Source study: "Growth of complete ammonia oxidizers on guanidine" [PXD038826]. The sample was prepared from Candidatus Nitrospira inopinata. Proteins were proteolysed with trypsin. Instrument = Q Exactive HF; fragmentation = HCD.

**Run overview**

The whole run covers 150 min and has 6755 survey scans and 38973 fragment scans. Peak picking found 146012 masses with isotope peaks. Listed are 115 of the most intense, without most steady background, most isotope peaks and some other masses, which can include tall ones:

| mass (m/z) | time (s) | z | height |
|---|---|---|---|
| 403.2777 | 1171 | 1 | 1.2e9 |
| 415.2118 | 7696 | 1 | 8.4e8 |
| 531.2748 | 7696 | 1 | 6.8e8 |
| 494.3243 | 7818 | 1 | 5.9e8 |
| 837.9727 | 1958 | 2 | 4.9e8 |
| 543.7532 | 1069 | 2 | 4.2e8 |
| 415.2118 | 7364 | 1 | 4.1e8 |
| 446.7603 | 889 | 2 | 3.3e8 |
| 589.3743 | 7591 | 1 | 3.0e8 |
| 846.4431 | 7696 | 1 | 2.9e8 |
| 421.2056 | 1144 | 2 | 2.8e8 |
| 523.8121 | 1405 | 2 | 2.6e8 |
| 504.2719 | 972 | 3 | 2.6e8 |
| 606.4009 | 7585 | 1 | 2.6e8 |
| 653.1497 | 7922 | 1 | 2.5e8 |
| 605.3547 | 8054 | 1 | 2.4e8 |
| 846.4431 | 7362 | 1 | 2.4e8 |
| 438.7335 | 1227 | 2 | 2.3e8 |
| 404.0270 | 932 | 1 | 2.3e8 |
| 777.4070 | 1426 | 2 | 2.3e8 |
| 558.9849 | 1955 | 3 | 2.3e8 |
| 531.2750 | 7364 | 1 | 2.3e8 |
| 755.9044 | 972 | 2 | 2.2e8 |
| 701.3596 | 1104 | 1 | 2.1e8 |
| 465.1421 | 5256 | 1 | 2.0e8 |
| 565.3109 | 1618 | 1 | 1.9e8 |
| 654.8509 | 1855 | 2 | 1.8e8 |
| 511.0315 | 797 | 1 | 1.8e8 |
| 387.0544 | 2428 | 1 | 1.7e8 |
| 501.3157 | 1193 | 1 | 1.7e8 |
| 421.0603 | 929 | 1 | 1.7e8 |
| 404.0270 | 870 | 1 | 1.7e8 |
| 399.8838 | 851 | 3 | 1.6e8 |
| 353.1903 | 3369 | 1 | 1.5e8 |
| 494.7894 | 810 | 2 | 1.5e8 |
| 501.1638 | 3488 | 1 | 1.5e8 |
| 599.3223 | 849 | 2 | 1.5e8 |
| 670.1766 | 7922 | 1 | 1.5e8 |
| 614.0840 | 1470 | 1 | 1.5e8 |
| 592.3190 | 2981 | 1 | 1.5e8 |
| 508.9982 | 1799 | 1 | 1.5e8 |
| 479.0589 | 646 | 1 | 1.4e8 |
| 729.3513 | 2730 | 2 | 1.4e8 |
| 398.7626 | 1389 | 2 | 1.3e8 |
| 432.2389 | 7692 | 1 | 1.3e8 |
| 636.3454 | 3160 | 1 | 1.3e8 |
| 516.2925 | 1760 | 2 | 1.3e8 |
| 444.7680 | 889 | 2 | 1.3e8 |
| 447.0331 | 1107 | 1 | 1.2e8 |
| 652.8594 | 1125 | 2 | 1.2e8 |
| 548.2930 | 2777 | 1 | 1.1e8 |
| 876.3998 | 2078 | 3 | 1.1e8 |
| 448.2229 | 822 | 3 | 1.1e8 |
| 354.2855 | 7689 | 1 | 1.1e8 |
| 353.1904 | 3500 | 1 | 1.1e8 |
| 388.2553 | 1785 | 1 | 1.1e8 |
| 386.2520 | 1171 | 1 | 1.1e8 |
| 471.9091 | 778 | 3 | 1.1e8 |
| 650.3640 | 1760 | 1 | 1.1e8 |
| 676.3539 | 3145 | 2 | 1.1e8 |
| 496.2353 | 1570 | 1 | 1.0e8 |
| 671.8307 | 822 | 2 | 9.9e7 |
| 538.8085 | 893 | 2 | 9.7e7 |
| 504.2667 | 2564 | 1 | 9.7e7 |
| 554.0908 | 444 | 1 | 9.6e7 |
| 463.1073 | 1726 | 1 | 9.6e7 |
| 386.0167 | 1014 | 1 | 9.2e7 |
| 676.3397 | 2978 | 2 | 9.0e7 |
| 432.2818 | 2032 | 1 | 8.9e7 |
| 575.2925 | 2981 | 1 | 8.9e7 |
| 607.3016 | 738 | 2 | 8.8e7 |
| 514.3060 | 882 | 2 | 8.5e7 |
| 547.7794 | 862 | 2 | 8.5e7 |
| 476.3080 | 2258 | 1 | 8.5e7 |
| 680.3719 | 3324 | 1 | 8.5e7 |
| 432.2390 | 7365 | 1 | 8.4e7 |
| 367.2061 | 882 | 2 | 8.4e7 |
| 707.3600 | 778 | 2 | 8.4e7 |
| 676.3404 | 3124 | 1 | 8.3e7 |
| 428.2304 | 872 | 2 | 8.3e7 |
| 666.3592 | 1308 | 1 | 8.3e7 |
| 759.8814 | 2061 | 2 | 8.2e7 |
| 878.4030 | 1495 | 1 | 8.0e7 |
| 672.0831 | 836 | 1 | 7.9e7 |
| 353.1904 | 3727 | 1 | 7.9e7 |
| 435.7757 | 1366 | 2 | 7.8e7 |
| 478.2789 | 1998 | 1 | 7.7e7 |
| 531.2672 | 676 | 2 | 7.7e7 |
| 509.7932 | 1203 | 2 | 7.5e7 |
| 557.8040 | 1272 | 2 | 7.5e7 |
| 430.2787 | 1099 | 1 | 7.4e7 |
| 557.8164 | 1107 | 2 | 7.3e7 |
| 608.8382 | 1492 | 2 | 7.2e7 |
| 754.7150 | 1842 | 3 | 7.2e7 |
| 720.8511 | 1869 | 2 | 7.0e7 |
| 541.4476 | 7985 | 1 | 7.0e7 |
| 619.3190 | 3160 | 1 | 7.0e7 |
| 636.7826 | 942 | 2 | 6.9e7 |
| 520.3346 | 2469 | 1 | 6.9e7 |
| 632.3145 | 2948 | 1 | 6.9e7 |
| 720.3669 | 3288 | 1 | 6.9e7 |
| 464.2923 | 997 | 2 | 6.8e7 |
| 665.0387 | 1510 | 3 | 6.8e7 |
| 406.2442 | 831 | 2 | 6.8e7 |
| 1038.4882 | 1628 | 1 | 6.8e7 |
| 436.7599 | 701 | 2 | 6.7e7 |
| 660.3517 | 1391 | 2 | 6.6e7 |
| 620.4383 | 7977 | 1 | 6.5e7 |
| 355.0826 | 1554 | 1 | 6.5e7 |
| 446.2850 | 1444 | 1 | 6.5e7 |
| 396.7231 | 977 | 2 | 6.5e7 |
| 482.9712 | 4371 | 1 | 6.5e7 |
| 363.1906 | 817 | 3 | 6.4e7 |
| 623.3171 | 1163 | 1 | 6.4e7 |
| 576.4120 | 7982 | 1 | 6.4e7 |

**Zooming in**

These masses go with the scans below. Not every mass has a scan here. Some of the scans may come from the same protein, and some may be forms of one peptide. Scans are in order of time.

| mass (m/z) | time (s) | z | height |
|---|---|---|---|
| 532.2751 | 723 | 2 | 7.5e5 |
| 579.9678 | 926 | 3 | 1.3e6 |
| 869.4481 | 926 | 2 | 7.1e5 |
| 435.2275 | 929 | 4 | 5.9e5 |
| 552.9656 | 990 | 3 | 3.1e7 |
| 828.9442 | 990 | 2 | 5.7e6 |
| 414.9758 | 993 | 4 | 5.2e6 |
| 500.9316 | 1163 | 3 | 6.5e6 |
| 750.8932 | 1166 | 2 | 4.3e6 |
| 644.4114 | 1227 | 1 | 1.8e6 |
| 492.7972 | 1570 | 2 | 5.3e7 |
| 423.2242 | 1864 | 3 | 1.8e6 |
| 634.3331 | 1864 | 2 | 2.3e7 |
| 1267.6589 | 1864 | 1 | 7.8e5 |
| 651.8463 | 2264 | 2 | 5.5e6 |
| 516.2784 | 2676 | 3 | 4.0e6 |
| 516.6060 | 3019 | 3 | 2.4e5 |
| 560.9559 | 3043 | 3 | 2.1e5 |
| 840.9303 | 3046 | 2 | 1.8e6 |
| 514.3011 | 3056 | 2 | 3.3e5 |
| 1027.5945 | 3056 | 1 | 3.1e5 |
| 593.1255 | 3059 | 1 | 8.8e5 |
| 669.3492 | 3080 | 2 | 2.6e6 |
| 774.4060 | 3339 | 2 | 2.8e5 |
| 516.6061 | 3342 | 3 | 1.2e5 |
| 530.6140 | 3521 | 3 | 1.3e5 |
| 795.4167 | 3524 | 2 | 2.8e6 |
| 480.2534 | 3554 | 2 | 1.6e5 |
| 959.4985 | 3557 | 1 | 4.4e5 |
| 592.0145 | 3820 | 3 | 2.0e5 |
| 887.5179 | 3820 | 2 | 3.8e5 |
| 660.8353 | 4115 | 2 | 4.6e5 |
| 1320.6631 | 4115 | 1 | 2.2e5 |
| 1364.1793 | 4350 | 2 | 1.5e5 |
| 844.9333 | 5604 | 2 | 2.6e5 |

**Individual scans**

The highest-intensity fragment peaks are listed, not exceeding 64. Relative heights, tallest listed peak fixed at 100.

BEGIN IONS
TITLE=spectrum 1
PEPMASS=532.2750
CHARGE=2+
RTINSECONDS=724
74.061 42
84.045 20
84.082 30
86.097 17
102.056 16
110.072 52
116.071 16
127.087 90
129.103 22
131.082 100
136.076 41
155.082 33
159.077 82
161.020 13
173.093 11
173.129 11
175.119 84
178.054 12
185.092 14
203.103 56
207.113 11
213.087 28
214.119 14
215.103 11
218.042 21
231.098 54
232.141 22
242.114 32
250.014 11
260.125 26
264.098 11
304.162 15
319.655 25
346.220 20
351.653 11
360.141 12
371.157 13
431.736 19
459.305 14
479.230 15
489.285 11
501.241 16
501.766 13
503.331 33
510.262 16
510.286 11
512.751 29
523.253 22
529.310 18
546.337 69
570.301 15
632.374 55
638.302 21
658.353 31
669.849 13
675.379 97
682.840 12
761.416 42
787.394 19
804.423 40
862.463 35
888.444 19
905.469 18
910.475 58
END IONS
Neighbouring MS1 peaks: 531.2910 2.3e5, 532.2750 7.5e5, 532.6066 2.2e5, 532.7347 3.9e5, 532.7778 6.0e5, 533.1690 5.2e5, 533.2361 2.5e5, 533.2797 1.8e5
Interpretation: SATEESIK[Carbamyl]R (highly likely)
Peak annotations:
imm(T)	74.06
imm(E-H2O)	84.05
imm(L/I)	86.10
imm(E)	102.06
a2	131.08
b2	159.08
y1	175.12
b3-H2O	242.11
b3	260.13
y2	346.22
internal-TEE	360.14
b4-H2O	371.16
y3	459.31
y4-NH3	529.31
y4	546.34
y5-NH3	658.35
y5	675.38
y6-NH3	787.39
y6	804.42
y7-NH3	888.44
y7	905.47

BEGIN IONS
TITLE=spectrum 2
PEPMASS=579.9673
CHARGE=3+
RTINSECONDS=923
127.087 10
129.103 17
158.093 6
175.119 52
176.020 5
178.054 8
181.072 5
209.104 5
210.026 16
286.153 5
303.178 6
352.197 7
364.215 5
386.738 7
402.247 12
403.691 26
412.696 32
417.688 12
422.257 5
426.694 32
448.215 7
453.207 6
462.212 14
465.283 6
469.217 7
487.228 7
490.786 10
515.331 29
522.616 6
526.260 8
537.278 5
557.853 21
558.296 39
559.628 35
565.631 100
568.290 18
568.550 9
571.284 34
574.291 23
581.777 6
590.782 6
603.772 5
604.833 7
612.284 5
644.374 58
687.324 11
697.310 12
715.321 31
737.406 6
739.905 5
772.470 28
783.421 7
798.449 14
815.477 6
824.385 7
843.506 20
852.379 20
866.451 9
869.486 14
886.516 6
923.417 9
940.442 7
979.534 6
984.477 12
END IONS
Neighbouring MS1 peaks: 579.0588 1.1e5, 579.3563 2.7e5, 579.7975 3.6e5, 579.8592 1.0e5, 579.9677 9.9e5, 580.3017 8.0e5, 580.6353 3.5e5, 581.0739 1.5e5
Interpretation: ESNRPMHAK[Carbamyl]ELVQR (highly likely)
Peak annotations:
y1-NH3	158.09
y1	175.12
internal-HA	209.10
y2-NH3	286.15
y2	303.18
y3	402.25
b7-H2O++	417.69
b7++	426.69
b8-H2O++	453.21
b8++	462.21
b4-H2O	469.22
b4	487.23
y4	515.33
precursor-NH3+++	574.29
b10-NH3++	603.77
b10++	612.28
y5	644.37
a6	687.32
b6-H2O	697.31
b6	715.32
y6-NH3	798.45
y6	815.48
a7	824.39
b7	852.38
y7-NH3	869.49
y7	886.52
b8	923.42

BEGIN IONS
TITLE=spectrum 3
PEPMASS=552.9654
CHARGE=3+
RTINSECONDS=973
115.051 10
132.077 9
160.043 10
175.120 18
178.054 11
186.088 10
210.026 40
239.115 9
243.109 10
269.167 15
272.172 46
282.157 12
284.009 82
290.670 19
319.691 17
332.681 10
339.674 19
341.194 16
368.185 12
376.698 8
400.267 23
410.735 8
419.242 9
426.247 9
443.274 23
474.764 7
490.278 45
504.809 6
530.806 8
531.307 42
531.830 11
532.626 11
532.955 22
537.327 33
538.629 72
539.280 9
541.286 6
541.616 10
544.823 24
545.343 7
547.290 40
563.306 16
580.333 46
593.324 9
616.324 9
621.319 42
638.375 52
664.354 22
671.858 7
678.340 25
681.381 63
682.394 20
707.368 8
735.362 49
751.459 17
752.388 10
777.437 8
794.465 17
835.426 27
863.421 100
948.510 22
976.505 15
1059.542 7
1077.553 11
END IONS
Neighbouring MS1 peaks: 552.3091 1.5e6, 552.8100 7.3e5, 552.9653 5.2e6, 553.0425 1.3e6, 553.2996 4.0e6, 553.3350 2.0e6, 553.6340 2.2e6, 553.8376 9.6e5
Interpretation: RYVAMGGQITHK[Carbamyl]PR (highly likely)
Peak annotations:
internal-GG	115.05
y1	175.12
internal-GQ	186.09
internal-TH	239.12
internal-GGQ	243.11
y2	272.17
y4-NH3++	282.16
y4++	290.67
y5-NH3++	332.68
b6++	339.67
y5++	341.19
b7++	368.19
b3	419.24
y3-NH3	426.25
y3	443.27
b4	490.28
b10++	539.28
precursor-NH3+++	547.29
y4-NH3	563.31
y4	580.33
a5	593.32
b5	621.32
y5-NH3	664.35
b6	678.34
y5	681.38
a7	707.37
b7	735.36
y6-NH3	777.44
y6	794.47
a8	835.43
b8	863.42
a9	948.51
b9	976.51
b10-H2O	1059.54
b10	1077.55

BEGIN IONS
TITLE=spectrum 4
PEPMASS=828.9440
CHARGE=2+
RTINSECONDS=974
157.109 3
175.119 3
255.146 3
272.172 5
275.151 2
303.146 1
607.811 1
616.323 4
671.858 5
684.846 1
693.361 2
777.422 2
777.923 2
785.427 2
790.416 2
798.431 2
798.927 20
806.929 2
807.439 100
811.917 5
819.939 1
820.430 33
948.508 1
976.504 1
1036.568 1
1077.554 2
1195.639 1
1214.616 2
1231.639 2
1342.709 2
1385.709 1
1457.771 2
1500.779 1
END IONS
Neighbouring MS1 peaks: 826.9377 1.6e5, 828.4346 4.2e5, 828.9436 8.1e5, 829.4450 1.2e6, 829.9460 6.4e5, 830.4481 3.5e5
Same neutral mass as scan 3, at another charge and at about the same time. The peaks in common include that scan's b9, b10, y1 and y2.
Interpretation: RYVAMGGQITHK[Carbamyl]PR (more likely than not)
Peak annotations:
y1-H2O	157.11
y1	175.12
y2-NH3	255.15
y2	272.17
b2-NH3	303.15
b11++	607.81
b12-NH3++	684.85
b12++	693.36
precursor-H2O++	819.94
precursor-NH3++	820.43
a9	948.51
b9	976.50
y9	1036.57
b10	1077.55
b11	1214.62
b12	1385.71
y13	1500.78

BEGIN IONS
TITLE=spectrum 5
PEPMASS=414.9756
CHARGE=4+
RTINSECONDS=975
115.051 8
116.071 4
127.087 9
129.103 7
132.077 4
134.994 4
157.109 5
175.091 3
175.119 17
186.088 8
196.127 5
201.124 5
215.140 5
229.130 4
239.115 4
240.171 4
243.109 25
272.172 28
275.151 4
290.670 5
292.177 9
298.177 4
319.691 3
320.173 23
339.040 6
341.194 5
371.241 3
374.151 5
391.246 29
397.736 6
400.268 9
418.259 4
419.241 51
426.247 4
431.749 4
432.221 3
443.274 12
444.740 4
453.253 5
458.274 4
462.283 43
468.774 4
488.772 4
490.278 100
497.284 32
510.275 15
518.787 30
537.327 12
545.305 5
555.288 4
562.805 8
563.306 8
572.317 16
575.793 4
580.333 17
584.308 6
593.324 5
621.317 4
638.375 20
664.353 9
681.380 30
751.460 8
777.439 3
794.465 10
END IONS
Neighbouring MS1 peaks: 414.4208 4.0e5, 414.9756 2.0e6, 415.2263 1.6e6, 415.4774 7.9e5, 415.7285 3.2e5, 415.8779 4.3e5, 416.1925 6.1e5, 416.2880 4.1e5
Same neutral mass as scan 3, at another charge and at about the same time. Shared peaks include that scan's y1, y2, y3, y4, y4++, y5, y5++ and y6.
Interpretation: RYVAMGGQITHK[Carbamyl]PR (highly likely)
Peak annotations:
internal-GG	115.05
y1-H2O	157.11
y1	175.12
internal-GQ	186.09
internal-IT	215.14
internal-TH	239.12
internal-GGQ	243.11
y2	272.17
y4++	290.67
a2	292.18
b2	320.17
y5++	341.19
internal-MGGQ	374.15
a3	391.25
y6++	397.74
b3	419.24
y3-NH3	426.25
y3	443.27
y7-NH3++	453.25
a4	462.28
b4	490.28
y9-NH3++	510.28
y9++	518.79
y4-NH3	563.31
y10-NH3++	575.79
y4	580.33
y10++	584.31
a5	593.32
b5	621.32
y5-NH3	664.35
y5	681.38
y6-NH3	777.44
y6	794.47

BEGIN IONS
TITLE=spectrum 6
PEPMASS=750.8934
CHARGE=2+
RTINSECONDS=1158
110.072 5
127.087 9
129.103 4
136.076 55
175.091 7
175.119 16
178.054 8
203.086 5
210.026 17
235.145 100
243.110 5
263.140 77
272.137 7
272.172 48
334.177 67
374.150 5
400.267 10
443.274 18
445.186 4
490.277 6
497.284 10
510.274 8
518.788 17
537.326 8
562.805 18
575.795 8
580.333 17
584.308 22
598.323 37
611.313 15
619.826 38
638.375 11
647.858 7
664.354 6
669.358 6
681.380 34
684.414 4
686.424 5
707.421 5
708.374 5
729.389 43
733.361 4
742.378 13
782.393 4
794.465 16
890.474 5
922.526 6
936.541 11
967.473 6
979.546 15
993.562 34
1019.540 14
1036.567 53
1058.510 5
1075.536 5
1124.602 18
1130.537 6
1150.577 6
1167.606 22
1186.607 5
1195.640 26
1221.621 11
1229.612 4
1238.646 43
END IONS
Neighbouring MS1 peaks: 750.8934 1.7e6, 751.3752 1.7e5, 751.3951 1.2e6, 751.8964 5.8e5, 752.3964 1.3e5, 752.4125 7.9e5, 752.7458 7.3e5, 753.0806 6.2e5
Compared with scan 5, the neutral mass is about 156.10 Da lighter. Recurring here: that scan's y1, y2, y3, y4, y5, y6, y9++ and y10++. Shifted by that mass: that scan's b3 to 263.14 (b2 here), b4 to 334.18 (b3 here).
Interpretation: YVAMGGQITHK[Carbamyl]PR (highly likely)
Peak annotations:
imm(H)	110.07
imm(Y)	136.08
internal-AM-CO	175.09
y1	175.12
internal-AM	203.09
a2	235.15
internal-GGQ	243.11
b2	263.14
y2	272.17
b3	334.18
internal-MGGQ	374.15
y3	443.27
y8++	490.28
y9-NH3++	510.27
y9++	518.79
y10-NH3++	575.80
y4	580.33
y10++	584.31
y11-NH3++	611.31
y11++	619.83
y5-NH3	664.35
y12++	669.36
y5	681.38
precursor-NH3++	742.38
y6	794.47
y7	922.53
y8	979.55
y9-NH3	1019.54
y9	1036.57
b10	1058.51
y10-NH3	1150.58
y10	1167.61
y11-NH3	1221.62
b11	1229.61
y11	1238.65

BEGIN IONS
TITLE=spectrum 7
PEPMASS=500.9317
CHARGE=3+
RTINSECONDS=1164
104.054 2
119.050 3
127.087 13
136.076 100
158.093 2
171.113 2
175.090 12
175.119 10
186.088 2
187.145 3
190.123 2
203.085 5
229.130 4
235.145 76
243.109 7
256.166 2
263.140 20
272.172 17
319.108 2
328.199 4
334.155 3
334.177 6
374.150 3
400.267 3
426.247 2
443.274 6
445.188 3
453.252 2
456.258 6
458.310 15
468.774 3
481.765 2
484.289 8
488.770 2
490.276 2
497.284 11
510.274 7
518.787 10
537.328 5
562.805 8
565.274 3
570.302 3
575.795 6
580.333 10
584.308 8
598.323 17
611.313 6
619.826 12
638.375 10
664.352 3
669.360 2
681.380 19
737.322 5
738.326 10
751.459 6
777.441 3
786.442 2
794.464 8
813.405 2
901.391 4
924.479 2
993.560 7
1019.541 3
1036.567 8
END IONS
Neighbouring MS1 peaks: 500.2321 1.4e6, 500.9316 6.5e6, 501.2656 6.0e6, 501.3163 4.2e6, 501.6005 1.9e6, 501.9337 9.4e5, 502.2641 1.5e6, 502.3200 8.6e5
The same neutral mass as scan 6, at another charge and at about the same time. The peaks in common include scan 6's y5, y6, y8++, y9, y9++, y10++, y11++ and y12++.
Interpretation: YVAMGGQITHK[Carbamyl]PR (highly likely)
Peak annotations:
imm(M)	104.05
imm(Y)	136.08
y1-NH3	158.09
internal-VA	171.11
internal-AM-CO	175.09
y1	175.12
internal-GQ	186.09
internal-AM	203.09
a2	235.15
internal-GGQ	243.11
b2	263.14
y2	272.17
b3	334.18
internal-MGGQ	374.15
y3-NH3	426.25
y3	443.27
y7-NH3++	453.25
y8-NH3++	481.77
y8++	490.28
y9-NH3++	510.27
y9++	518.79
y10-NH3++	575.80
y4	580.33
y10++	584.31
y11-NH3++	611.31
y11++	619.83
y5-NH3	664.35
y12++	669.36
y5	681.38
y6-NH3	777.44
y6	794.46
y9-NH3	1019.54
y9	1036.57

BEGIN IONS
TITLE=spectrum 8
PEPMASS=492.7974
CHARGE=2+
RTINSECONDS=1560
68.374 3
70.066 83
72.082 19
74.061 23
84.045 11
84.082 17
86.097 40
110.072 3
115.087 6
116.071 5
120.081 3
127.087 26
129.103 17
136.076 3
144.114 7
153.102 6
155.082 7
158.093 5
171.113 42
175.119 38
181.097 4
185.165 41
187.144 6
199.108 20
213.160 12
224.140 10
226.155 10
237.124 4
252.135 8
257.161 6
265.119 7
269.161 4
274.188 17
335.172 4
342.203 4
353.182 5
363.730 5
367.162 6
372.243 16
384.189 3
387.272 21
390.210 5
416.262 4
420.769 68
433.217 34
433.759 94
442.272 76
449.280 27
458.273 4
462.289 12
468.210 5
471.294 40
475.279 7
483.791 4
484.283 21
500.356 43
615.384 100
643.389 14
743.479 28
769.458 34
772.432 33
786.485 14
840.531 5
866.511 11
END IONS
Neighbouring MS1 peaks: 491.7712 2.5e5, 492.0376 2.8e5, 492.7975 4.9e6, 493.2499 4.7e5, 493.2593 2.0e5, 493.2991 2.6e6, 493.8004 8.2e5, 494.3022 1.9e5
Interpretation: LVEGGLQIR (less likely)
Peak annotations:
imm(V)	72.08
imm(E-H2O)	84.05
imm(L/I)	86.10
y1-NH3	158.09
y1	175.12
a2	185.17
b2	213.16
b3	342.20
y3	416.26
precursor-H2O++	483.79
precursor-NH3++	484.28
y6	643.39
y7	772.43

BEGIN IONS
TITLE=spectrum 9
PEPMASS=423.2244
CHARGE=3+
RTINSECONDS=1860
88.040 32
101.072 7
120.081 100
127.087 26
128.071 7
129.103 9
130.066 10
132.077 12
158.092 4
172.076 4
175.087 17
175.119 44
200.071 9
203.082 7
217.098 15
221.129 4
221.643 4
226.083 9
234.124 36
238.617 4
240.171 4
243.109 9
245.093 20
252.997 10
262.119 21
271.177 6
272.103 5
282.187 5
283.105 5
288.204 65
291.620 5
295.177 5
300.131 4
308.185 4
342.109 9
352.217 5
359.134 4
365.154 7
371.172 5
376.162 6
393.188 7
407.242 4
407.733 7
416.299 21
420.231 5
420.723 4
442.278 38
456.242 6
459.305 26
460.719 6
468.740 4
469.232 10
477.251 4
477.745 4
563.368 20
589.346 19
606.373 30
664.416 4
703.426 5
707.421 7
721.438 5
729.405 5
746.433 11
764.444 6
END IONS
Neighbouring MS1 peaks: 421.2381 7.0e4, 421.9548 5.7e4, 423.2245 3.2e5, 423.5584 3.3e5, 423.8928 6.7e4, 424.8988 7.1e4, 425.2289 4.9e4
Interpretation: NFNQGTFK[Carbamyl]IR (highly likely)
Peak annotations:
imm(Q)	101.07
imm(F)	120.08
y1-NH3	158.09
y1	175.12
y3-NH3++	221.64
a2	234.12
internal-NQ	243.11
b2-NH3	245.09
b2	262.12
y2-NH3	271.18
y2	288.20
y4-NH3++	295.18
internal-NQG	300.13
b3-NH3	359.13
b3	376.16
y3-NH3	442.28
y3	459.31
y4-NH3	589.35
y4	606.37
y5	707.42
y6-H2O	746.43
y6	764.44

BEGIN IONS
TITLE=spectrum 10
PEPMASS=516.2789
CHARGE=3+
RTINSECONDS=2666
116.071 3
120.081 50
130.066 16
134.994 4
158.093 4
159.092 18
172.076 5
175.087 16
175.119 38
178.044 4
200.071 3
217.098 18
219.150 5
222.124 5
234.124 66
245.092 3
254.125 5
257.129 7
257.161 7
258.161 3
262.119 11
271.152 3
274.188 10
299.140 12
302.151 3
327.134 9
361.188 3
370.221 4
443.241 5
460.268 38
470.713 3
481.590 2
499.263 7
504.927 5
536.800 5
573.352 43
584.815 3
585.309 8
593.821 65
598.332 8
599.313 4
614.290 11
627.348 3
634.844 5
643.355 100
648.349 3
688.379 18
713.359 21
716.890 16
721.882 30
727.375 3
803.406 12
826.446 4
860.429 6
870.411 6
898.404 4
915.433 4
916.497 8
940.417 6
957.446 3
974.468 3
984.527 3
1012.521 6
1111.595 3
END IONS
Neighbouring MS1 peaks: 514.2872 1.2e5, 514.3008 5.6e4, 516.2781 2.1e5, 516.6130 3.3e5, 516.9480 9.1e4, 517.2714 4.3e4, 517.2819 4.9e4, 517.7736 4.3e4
Interpretation: NFVNRIDDIWVR (almost certain)
Peak annotations:
imm(F)	120.08
y1-NH3	158.09
imm(W)	159.09
y1	175.12
y3-NH3++	222.12
a2	234.12
b2-NH3	245.09
y2-NH3	257.16
b2	262.12
internal-NR	271.15
y2	274.19
b3	361.19
internal-VNR	370.22
y3-NH3	443.24
y3	460.27
internal-NRID	499.26
y8++	536.80
y4	573.35
y9-H2O++	584.82
y9-NH3++	585.31
y9++	593.82
y10-NH3++	634.84
y10++	643.36
y5	688.38
y11++	716.89
y6	803.41
y7	916.50
b8-NH3	957.45
b8	974.47

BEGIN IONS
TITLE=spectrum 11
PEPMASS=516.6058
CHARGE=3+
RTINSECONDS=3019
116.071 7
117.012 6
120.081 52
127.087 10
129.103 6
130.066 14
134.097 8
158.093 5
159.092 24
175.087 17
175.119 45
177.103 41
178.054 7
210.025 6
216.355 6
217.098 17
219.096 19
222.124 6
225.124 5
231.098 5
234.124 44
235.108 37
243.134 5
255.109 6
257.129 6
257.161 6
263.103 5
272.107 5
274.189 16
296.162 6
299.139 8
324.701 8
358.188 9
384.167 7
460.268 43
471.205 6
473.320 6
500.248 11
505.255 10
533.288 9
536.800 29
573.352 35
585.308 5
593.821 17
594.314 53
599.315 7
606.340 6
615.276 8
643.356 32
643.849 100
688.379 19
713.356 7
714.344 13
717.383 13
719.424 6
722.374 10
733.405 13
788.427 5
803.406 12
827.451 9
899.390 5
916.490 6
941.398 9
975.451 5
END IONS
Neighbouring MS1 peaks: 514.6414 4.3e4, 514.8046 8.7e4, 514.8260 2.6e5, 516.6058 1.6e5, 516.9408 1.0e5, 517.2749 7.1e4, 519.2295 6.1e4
Compared with scan 10, the neutral mass is about 0.98 Da heavier. Recurring here: scan 10's y1, y2, y3, y4, y5, y6, y7 and y8++. Shifted by that mass, divided by the ion's charge: that scan's b8 to 975.45, y9++ to 594.31, y10++ to 643.85, y11++ to 717.38.
Interpretation: NFVN[Deamidated]RIDDIWVR (more likely than not); N[Deamidated]FVNRIDDIWVR (less likely)
Peak annotations for the first candidate:
imm(F)	120.08
y1-NH3	158.09
imm(W)	159.09
y1	175.12
y3-NH3++	222.12
a2	234.12
y2-NH3	257.16
y2	274.19
y3	460.27
internal-N[Deamidated]RID	500.25
y8++	536.80
y4	573.35
y9-H2O++	585.31
y9++	594.31
y10++	643.85
y5	688.38
y11++	717.38
y6	803.41
y7	916.49
b8	975.45

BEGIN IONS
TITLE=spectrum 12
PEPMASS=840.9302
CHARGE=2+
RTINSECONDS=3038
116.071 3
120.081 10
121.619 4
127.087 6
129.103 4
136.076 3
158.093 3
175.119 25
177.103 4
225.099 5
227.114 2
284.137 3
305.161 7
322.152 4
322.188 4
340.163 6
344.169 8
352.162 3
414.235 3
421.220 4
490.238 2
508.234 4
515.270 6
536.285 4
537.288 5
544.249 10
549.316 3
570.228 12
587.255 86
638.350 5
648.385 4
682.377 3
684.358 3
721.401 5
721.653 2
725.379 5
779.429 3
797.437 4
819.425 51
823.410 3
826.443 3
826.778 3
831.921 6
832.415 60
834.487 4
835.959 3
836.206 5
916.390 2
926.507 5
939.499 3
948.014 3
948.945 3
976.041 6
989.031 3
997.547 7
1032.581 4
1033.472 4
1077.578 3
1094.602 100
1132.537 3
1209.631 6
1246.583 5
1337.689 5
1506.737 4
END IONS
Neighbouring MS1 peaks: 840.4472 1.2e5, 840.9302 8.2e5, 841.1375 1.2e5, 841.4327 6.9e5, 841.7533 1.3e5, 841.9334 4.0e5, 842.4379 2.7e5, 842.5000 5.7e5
Interpretation: [Carbamyl]-GSRQDPYSVVNIFR (highly likely)
Peak annotations:
imm(F)	120.08
imm(Y)	136.08
y1-NH3	158.09
y1	175.12
y2-NH3	305.16
y2	322.19
b3	344.17
b9-H2O++	508.23
y4	549.32
b5-NH3	570.23
b5	587.26
y5	648.39
precursor-H2O++	831.92
precursor-NH3++	832.42
y7	834.49
b8-H2O	916.39
y8	997.55
b9	1033.47
y9-NH3	1077.58
y9	1094.60
b10	1132.54
y10	1209.63
b11	1246.58
y11	1337.69
b13	1506.74

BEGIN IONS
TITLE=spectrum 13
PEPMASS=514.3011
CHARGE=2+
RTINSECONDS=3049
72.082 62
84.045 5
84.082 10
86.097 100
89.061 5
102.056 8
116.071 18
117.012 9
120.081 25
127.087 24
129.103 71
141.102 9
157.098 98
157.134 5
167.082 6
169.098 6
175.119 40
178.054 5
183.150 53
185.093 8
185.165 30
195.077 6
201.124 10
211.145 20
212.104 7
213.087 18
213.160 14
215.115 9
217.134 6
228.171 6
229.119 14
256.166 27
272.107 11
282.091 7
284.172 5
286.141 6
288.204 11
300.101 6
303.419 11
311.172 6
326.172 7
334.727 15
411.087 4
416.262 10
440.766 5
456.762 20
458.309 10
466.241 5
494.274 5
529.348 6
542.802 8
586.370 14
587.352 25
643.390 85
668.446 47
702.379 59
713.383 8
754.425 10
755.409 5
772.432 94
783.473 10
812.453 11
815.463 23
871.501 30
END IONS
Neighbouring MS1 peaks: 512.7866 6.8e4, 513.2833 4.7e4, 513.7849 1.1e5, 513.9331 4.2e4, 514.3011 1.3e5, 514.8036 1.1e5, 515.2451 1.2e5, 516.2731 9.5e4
Interpretation: [Carbamyl]-LVEGGLQIR (highly likely)
Peak annotations:
imm(V)	72.08
imm(E-H2O)	84.05
imm(L/I)	86.10
imm(E)	102.06
a1	129.10
b1	157.10
y1	175.12
internal-VE-CO	201.12
a2	228.17
internal-VE	229.12
b2	256.17
internal-VEG	286.14
y2	288.20
y3	416.26
y4	529.35
y5	586.37
y6	643.39
y7-H2O	754.43
y7-NH3	755.41
y7	772.43
y8	871.50

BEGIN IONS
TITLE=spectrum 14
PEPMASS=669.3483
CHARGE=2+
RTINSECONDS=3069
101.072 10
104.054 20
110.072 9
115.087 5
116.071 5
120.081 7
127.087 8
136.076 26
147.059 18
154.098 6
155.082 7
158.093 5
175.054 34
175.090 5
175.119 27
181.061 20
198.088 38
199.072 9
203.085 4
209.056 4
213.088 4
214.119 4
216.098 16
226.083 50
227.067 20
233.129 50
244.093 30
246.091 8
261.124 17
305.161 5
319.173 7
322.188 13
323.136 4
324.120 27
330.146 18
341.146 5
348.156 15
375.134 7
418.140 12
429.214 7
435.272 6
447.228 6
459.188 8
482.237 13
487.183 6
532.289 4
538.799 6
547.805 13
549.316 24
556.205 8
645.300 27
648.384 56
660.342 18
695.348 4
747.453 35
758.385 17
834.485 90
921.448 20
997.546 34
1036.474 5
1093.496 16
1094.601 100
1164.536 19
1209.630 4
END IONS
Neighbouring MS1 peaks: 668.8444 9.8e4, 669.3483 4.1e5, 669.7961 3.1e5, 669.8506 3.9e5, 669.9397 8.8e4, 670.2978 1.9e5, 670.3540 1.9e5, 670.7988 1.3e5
Against scan 12, this peptide measures about 343.16 Da lighter. Recurring here: that scan's y1, y2, y4, y5, y7, y8, y9 and y10. Moved by the same mass: that scan's b5 to 244.09 (b2 here).
Interpretation: QDPYSVVNIFR (almost certain)
Peak annotations:
a1	101.07
imm(F)	120.08
imm(Y)	136.08
y1-NH3	158.09
y1	175.12
internal-DP	213.09
internal-VN	214.12
a2	216.10
b2-H2O	226.08
b2-NH3	227.07
internal-PY-CO	233.13
b2	244.09
internal-PY	261.12
y2-NH3	305.16
y2	322.19
b3-H2O	323.14
b3-NH3	324.12
internal-PYS-H2O	330.15
b3	341.15
internal-PYS	348.16
y3	435.27
internal-PYSV	447.23
b4-NH3	487.18
y4-NH3	532.29
y9-H2O++	538.80
y9++	547.81
y4	549.32
y5	648.38
precursor-H2O++	660.34
y6	747.45
y7	834.49
y8	997.55
y9	1094.60
y10	1209.63

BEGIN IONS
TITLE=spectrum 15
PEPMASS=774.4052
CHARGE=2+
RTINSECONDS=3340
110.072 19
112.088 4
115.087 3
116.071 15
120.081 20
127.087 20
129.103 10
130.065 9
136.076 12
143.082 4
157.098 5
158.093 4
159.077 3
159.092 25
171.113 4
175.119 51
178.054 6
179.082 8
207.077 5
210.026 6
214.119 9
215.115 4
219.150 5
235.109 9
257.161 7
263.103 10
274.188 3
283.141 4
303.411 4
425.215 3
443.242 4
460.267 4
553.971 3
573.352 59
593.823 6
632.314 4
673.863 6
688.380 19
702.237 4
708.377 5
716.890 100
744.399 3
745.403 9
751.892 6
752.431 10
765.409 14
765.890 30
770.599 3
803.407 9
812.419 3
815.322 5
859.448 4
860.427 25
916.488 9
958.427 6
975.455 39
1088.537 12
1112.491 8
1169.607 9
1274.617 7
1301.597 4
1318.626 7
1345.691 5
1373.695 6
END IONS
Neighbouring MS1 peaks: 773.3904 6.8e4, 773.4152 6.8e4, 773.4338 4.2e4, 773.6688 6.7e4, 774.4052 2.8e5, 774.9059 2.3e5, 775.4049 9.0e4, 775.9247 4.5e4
Compared with scan 10, this peptide measures about 0.98 Da heavier. Recurring here: scan 10's y2, y3, y4, y5, y6, y7, y9++ and y11++. Shifted by that mass: scan 10's b2 to 263.10, b8 to 975.46.
Interpretation: N[Deamidated]FVNRIDDIWVR (almost certain)
Peak annotations:
imm(R-NH3)	112.09
imm(F)	120.08
y1-NH3	158.09
imm(W)	159.09
y1	175.12
internal-VN	214.12
a2	235.11
y2-NH3	257.16
b2	263.10
y2	274.19
y3-NH3	443.24
y3	460.27
y4	573.35
y9++	593.82
b5	632.31
y5	688.38
y11-NH3++	708.38
y11++	716.89
b6	745.40
precursor-NH3++	765.89
y6	803.41
b7	860.43
y7	916.49
b8-NH3	958.43
b8	975.46
b9	1088.54
y9-NH3	1169.61
b10	1274.62
a11	1345.69
b11	1373.70

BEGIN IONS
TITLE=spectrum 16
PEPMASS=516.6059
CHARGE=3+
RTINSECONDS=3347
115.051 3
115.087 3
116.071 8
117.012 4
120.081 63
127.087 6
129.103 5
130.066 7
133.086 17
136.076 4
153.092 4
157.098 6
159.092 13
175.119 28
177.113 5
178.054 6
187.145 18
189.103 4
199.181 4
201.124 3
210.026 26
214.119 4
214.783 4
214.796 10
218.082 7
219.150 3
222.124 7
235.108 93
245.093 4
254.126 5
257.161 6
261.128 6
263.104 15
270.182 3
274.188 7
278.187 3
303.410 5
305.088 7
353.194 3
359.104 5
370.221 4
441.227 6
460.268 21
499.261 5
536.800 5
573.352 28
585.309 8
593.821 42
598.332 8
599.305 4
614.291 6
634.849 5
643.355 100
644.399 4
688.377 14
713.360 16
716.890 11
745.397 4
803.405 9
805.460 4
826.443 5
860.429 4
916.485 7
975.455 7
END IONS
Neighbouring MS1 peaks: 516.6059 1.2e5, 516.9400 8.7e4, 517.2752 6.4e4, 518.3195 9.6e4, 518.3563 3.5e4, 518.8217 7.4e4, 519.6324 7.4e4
Same neutral mass as scan 15, in a different charge state and at about the same time. Shared peaks include scan 15's y2, y3, y4, y5, y6, y7, y9++ and y11++.
Interpretation: N[Deamidated]FVNRIDDIWVR (almost certain)
Peak annotations:
imm(F)	120.08
imm(W)	159.09
y1	175.12
internal-VN	214.12
y3-NH3++	222.12
a2	235.11
b2-H2O	245.09
y2-NH3	257.16
b2	263.10
y2	274.19
internal-VNR	370.22
y3	460.27
internal-NRID	499.26
y8++	536.80
y4	573.35
y9-NH3++	585.31
y9++	593.82
y10++	643.36
y5	688.38
y11++	716.89
b6	745.40
y6	803.41
b7	860.43
y7	916.49
b8	975.46

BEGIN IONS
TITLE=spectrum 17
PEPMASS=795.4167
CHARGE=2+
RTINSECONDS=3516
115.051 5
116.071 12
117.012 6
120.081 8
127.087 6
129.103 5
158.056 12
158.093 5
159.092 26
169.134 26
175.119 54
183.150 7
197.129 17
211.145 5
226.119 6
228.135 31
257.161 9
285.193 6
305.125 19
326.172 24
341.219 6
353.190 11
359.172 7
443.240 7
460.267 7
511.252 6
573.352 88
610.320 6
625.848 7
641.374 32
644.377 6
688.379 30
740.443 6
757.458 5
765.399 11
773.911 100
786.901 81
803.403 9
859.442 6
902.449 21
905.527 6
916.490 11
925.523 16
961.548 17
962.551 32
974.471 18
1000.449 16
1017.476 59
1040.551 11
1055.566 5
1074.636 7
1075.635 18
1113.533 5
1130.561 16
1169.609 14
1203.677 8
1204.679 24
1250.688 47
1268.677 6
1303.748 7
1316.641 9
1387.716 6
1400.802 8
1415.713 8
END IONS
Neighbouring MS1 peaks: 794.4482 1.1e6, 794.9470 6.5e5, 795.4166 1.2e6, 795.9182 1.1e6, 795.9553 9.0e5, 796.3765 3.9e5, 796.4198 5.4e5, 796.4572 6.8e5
Compared with scan 10, the neutral mass is about 43.00 Da heavier. Recurring here: that scan's y1, y3, y4, y5, y6 and y7. Shifted by that mass: that scan's b2 to 305.13, b8 to 1017.48.
Interpretation: [Carbamyl]-NFVNRIDDIWVR (highly likely)
Peak annotations:
imm(F)	120.08
b1	158.06
y1-NH3	158.09
imm(W)	159.09
y1	175.12
y2-NH3	257.16
b2	305.13
y3-NH3	443.24
y3	460.27
y4	573.35
y5	688.38
precursor-NH3++	786.90
y6	803.40
b7	902.45
y7	916.49
b8-NH3	1000.45
b8	1017.48
y8-NH3	1055.57
b9-NH3	1113.53
b9	1130.56
y9-NH3	1169.61
y10-NH3	1268.68
b10	1316.64
a11	1387.72
b11	1415.71

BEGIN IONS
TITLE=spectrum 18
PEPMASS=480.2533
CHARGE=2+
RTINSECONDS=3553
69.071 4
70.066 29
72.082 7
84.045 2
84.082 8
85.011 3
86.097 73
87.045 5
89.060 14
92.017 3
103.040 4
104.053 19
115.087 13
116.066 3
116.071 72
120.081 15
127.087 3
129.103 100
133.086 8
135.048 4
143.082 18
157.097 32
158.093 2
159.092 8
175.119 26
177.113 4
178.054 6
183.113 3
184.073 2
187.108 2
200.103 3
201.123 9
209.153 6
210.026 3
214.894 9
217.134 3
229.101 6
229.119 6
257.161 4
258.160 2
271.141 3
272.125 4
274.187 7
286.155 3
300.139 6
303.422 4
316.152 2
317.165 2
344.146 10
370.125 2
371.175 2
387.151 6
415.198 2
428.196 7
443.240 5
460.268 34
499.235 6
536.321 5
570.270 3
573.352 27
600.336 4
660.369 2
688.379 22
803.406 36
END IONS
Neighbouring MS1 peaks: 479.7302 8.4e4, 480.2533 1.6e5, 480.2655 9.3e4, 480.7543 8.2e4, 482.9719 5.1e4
Compared with scan 17, this peptide measures about 630.33 Da lighter. Recurring here: that scan's y1, y3, y4, y5 and y6. Shifted by that mass: that scan's b7 to 272.13 (b2 here), b8 to 387.15 (b3 here).
Interpretation: [Carbamyl]-IDDIWVR (highly likely)
Peak annotations:
imm(V)	72.08
imm(L/I)	86.10
a1	129.10
b1	157.10
y1-NH3	158.09
imm(W)	159.09
y1	175.12
internal-DI-CO	201.12
internal-DI	229.12
y2-NH3	257.16
internal-WV-CO	258.16
b2	272.13
y2	274.19
internal-WV	286.16
internal-DDI	344.15
b3	387.15
internal-DIW	415.20
y3-NH3	443.24
y3	460.27
y4	573.35
y5	688.38
y6	803.41

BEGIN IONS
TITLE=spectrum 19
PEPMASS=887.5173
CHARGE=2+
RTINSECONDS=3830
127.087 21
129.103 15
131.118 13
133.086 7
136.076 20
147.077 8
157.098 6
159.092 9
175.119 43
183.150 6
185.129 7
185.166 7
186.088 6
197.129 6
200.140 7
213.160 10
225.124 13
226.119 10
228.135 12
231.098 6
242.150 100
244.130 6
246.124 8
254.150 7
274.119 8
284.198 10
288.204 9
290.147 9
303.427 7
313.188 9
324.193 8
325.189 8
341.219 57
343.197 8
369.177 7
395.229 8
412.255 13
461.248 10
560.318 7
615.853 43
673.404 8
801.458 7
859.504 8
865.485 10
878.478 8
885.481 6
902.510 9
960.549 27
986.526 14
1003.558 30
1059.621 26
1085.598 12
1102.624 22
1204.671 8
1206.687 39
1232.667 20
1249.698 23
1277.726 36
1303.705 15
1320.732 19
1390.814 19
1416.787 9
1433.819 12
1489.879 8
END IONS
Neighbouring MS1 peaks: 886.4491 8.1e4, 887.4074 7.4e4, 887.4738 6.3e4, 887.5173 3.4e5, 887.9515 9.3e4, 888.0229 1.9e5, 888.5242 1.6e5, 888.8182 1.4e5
Interpretation: LQVLAFVTTQLVK[Carbamyl]DR (highly likely)
Peak annotations:
y1	175.12
internal-LA	185.13
internal-VL-CO	185.17
internal-QV-CO	200.14
internal-VL	213.16
b2-NH3	225.12
internal-QV	228.14
b2	242.15
internal-VLA	284.20
y2	290.15
b3-NH3	324.19
internal-TQL-H2O	325.19
b3	341.22
internal-TQL	343.20
internal-QVLA	412.26
y3	461.25
y4	560.32
y5	673.40
y6	801.46
y7-NH3	885.48
y7	902.51
y8-NH3	986.53
y8	1003.56
y9-NH3	1085.60
y9	1102.62
y10-NH3	1232.67
y10	1249.70
y11-NH3	1303.71
y11	1320.73
y12-NH3	1416.79
y12	1433.82

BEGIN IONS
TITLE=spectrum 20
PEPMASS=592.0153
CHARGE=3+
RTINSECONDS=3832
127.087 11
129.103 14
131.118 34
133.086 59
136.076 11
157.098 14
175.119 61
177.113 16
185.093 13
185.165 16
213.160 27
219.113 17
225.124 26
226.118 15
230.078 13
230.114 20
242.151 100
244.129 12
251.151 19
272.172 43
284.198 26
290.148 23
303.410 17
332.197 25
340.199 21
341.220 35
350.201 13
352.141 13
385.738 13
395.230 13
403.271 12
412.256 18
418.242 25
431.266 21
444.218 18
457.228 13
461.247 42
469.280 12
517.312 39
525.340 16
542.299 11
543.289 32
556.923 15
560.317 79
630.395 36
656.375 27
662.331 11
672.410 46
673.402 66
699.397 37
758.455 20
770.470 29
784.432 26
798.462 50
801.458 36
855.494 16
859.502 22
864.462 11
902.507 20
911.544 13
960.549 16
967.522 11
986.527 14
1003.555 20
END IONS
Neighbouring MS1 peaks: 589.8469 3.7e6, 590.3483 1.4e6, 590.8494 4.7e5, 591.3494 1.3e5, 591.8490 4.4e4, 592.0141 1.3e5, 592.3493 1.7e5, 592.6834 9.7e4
The same neutral mass as scan 19, at another charge and at about the same time. Shared peaks include that scan's y1, y2, y3, y4, y5, y6, y7 and y8.
Interpretation: LQVLAFVTTQLVK[Carbamyl]DR (highly likely)
Peak annotations:
y1	175.12
internal-VL-CO	185.17
internal-VL	213.16
internal-AF	219.11
b2-NH3	225.12
internal-TQ	230.11
b2	242.15
internal-VLA	284.20
y2	290.15
internal-LAF	332.20
b3	341.22
internal-QVLA	412.26
internal-VLAF	431.27
y3-NH3	444.22
y3	461.25
b5	525.34
y4-NH3	543.29
y4	560.32
y5-NH3	656.38
b6	672.41
y5	673.40
y6-NH3	784.43
y6	801.46
b8-NH3	855.49
y7	902.51
y8-NH3	986.53
y8	1003.56

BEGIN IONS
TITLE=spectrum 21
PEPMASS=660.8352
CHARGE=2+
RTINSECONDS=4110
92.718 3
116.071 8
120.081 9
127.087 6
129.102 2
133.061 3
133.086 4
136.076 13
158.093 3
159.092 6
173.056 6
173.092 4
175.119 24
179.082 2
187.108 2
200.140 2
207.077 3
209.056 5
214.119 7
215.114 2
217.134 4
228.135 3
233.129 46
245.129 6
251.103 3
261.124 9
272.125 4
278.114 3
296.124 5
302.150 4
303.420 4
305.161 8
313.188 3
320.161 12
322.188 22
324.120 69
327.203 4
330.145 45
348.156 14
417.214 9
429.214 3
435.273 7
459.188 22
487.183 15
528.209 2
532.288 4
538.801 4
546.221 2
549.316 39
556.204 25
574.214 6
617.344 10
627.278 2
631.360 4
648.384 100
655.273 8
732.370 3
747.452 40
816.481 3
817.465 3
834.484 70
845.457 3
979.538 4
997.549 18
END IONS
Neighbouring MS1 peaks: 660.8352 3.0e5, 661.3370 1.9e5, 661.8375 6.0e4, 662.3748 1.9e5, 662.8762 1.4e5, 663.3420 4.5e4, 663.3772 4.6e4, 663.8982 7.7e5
Against scan 14, this peptide measures about 17.03 Da lighter. Recurring here: that scan's y1, y2, y3, y4, y5, y6, y7 and y8. Shifted by that mass: that scan's b3 to 324.12.
Interpretation: [Gln->pyro-Glu]-QDPYSVVNIFR (almost certain)
Peak annotations:
imm(F)	120.08
imm(Y)	136.08
y1-NH3	158.09
y1	175.12
internal-SV	187.11
internal-NI-CO	200.14
b2-H2O	209.06
internal-VN	214.12
internal-NI	228.14
internal-PY-CO	233.13
internal-YS	251.10
internal-PY	261.12
a3	296.12
y2-NH3	305.16
internal-VVN	313.19
y2	322.19
b3	324.12
internal-VNI	327.20
internal-PYS-H2O	330.15
internal-PYS	348.16
y3	435.27
a4	459.19
b4	487.18
y4-NH3	532.29
y9-H2O++	538.80
a5	546.22
y4	549.32
b5-H2O	556.20
b5	574.21
y5-NH3	631.36
y5	648.38
b6-H2O	655.27
y6	747.45
y7-H2O	816.48
y7-NH3	817.47
y7	834.48
y8-H2O	979.54
y8	997.55

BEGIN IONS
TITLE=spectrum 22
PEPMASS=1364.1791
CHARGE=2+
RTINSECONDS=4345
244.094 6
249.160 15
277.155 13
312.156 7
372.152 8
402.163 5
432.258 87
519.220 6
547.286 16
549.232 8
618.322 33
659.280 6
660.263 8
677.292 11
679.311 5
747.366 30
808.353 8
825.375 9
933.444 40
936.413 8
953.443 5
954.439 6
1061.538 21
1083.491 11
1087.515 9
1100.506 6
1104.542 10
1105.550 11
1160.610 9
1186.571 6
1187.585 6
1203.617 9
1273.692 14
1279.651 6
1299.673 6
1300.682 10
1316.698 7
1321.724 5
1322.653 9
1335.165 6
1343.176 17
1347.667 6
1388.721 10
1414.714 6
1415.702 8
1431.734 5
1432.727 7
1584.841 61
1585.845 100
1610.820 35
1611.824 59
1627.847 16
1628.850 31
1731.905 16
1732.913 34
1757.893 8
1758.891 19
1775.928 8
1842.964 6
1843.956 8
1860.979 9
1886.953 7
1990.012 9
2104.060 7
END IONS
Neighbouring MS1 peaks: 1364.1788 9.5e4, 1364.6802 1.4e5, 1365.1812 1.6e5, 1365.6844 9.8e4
Interpretation: YLFGTNEQFPVDIVK[Carbamyl]WEADGSIR (more likely than not)
Peak annotations:
internal-NE	244.09
a2	249.16
b2	277.16
internal-PVD	312.16
internal-NEQ	372.15
internal-GTNE	402.16
y4	432.26
internal-NEQF	519.22
y5	547.29
y6	618.32
b6-NH3	679.31
y7	747.37
b7-NH3	808.35
b7	825.38
y8	933.44
b8-NH3	936.41
b8	953.44
b8 isotope	954.44
b9-NH3	1083.49
y9-NH3	1087.52
b9	1100.51
y9	1104.54
y9 isotope	1105.55
y10	1203.62
y11-NH3	1299.67
y11	1316.70
y12	1431.73
y12 isotope	1432.73
y14-NH3	1610.82
y14-NH3 isotope	1611.82
y14	1627.85
y15-NH3	1757.89

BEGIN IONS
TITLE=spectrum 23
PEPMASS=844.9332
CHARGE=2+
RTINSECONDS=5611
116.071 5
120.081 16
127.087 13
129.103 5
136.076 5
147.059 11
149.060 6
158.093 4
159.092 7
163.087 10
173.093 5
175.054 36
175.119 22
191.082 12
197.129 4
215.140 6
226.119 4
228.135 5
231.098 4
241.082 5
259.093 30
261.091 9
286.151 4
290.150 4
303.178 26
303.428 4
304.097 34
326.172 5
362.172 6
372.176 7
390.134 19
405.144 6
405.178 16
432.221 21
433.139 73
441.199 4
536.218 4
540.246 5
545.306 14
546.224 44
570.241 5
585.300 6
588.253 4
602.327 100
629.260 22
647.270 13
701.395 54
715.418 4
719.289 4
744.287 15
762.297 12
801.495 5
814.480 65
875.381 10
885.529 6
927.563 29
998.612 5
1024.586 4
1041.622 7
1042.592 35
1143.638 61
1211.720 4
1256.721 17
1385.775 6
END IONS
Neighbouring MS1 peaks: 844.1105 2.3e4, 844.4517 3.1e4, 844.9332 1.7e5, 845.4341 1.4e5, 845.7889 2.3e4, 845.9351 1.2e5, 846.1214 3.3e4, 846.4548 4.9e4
Interpretation: [Carbamyl]-MEELTDILVGLEQR (highly likely)
Peak annotations:
a1	147.06
y1-NH3	158.09
b1	175.05
y1	175.12
internal-LT-H2O	197.13
internal-LT	215.14
internal-EE-CO	231.10
internal-EE-H2O	241.08
internal-EE	259.09
y2-NH3	286.15
y2	303.18
b2	304.10
internal-EEL	372.18
a3	405.14
y3	432.22
b3	433.14
y4	545.31
b4	546.22
y5-NH3	585.30
y5	602.33
b5-H2O	629.26
b5	647.27
y6	701.40
b6-H2O	744.29
b6	762.30
y7	814.48
b7	875.38
y8	927.56
y9-H2O	1024.59
y9	1042.59
y10	1143.64
y11	1256.72
y12	1385.78

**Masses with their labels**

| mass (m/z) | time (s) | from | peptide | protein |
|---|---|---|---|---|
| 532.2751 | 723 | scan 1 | SATEESIK[Carbamyl]R | Putative Nitrite oxidoreductase, cytochrome c containing membrane subunit (A0A0S4KV82) |
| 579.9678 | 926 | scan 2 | ESNRPMHAK[Carbamyl]ELVQR | HTH HARE-type domain-containing protein (A0A0S4KVF8) |
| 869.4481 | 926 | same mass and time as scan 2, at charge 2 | ESNRPMHAK[Carbamyl]ELVQR | HTH HARE-type domain-containing protein (A0A0S4KVF8) |
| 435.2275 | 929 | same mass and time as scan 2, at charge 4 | ESNRPMHAK[Carbamyl]ELVQR | HTH HARE-type domain-containing protein (A0A0S4KVF8) |
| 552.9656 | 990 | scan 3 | RYVAMGGQITHK[Carbamyl]PR | Putative Nitrite oxidoreductase, cytochrome c containing membrane subunit (A0A0S4KV82) |
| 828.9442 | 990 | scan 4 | RYVAMGGQITHK[Carbamyl]PR (uncertain) | Putative Nitrite oxidoreductase, cytochrome c containing membrane subunit (A0A0S4KV82), if the peptide is right |
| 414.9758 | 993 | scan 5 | RYVAMGGQITHK[Carbamyl]PR | Putative Nitrite oxidoreductase, cytochrome c containing membrane subunit (A0A0S4KV82) |
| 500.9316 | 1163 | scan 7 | YVAMGGQITHK[Carbamyl]PR | Putative Nitrite oxidoreductase, cytochrome c containing membrane subunit (A0A0S4KV82) |
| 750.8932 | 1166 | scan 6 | YVAMGGQITHK[Carbamyl]PR | Putative Nitrite oxidoreductase, cytochrome c containing membrane subunit (A0A0S4KV82) |
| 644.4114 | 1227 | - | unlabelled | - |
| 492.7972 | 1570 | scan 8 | LVEGGLQIR (only a guess) | HTH HARE-type domain-containing protein (A0A0S4KVF8), if the peptide is right |
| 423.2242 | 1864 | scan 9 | NFNQGTFK[Carbamyl]IR | Putative Nitrite oxidoreductase, cytochrome c containing membrane subunit (A0A0S4KV82) |
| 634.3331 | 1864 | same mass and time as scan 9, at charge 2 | NFNQGTFK[Carbamyl]IR | Putative Nitrite oxidoreductase, cytochrome c containing membrane subunit (A0A0S4KV82) |
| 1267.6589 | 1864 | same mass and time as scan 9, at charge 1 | NFNQGTFK[Carbamyl]IR | Putative Nitrite oxidoreductase, cytochrome c containing membrane subunit (A0A0S4KV82) |
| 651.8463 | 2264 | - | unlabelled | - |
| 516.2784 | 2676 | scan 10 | NFVNRIDDIWVR | Putative Nitrite oxidoreductase, cytochrome c containing membrane subunit (A0A0S4KV82) |
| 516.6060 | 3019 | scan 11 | NFVN[Deamidated]RIDDIWVR (site uncertain) | Putative Nitrite oxidoreductase, cytochrome c containing membrane subunit (A0A0S4KV82) |
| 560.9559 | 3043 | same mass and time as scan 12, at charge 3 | [Carbamyl]-GSRQDPYSVVNIFR | Putative Nitrite oxidoreductase, cytochrome c containing membrane subunit (A0A0S4KV82) |
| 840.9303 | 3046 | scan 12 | [Carbamyl]-GSRQDPYSVVNIFR | Putative Nitrite oxidoreductase, cytochrome c containing membrane subunit (A0A0S4KV82) |
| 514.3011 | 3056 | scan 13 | [Carbamyl]-LVEGGLQIR | HTH HARE-type domain-containing protein (A0A0S4KVF8) |
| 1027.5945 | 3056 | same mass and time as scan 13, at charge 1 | [Carbamyl]-LVEGGLQIR | HTH HARE-type domain-containing protein (A0A0S4KVF8) |
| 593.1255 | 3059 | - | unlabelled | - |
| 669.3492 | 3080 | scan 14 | QDPYSVVNIFR | Putative Nitrite oxidoreductase, cytochrome c containing membrane subunit (A0A0S4KV82) |
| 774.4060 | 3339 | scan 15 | N[Deamidated]FVNRIDDIWVR | Putative Nitrite oxidoreductase, cytochrome c containing membrane subunit (A0A0S4KV82) |
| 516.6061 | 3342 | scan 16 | N[Deamidated]FVNRIDDIWVR | Putative Nitrite oxidoreductase, cytochrome c containing membrane subunit (A0A0S4KV82) |
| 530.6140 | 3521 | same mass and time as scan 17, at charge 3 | [Carbamyl]-NFVNRIDDIWVR | Putative Nitrite oxidoreductase, cytochrome c containing membrane subunit (A0A0S4KV82) |
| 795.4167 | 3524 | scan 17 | [Carbamyl]-NFVNRIDDIWVR | Putative Nitrite oxidoreductase, cytochrome c containing membrane subunit (A0A0S4KV82) |
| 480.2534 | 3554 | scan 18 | [Carbamyl]-IDDIWVR | Putative Nitrite oxidoreductase, cytochrome c containing membrane subunit (A0A0S4KV82) |
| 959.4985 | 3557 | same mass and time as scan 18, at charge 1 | [Carbamyl]-IDDIWVR | Putative Nitrite oxidoreductase, cytochrome c containing membrane subunit (A0A0S4KV82) |
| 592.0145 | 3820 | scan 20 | LQVLAFVTTQLVK[Carbamyl]DR | Putative Nitrite oxidoreductase, cytochrome c containing membrane subunit (A0A0S4KV82) |
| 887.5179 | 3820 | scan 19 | LQVLAFVTTQLVK[Carbamyl]DR | Putative Nitrite oxidoreductase, cytochrome c containing membrane subunit (A0A0S4KV82) |
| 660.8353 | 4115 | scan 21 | [Gln->pyro-Glu]-QDPYSVVNIFR | Putative Nitrite oxidoreductase, cytochrome c containing membrane subunit (A0A0S4KV82) |
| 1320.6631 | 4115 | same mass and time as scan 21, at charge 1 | [Gln->pyro-Glu]-QDPYSVVNIFR | Putative Nitrite oxidoreductase, cytochrome c containing membrane subunit (A0A0S4KV82) |
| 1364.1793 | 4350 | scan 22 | YLFGTNEQFPVDIVK[Carbamyl]WEADGSIR (uncertain) | Putative Nitrite oxidoreductase, cytochrome c containing membrane subunit (A0A0S4KV82), if the peptide is right |
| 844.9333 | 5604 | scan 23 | [Carbamyl]-MEELTDILVGLEQR | HTH HARE-type domain-containing protein (A0A0S4KVF8) |

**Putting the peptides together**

- Scans 1, 3, 5, 6, 7, 9, 10, 11, 12, 14, 15, 16, 17, 18, 19, 20 and 21: 9 peptides of Putative Nitrite oxidoreductase, cytochrome c containing membrane subunit (NITINOP_3335, A0A0S4KV82, Candidatus Nitrospira). These scans cover residues 89-98, 146-160, 182-190, 238-251 and 333-358 of its 591 residues. Scans 4 and 22 may belong here too.
- Scans 2, 13 and 23: 3 peptides of HTH HARE-type domain-containing protein (NITINOP_1447, A0A0S4KVF8, Candidatus Nitrospira). These scans cover residues 1-14 and 111-133 of its 170 residues. Scan 8 may belong here too.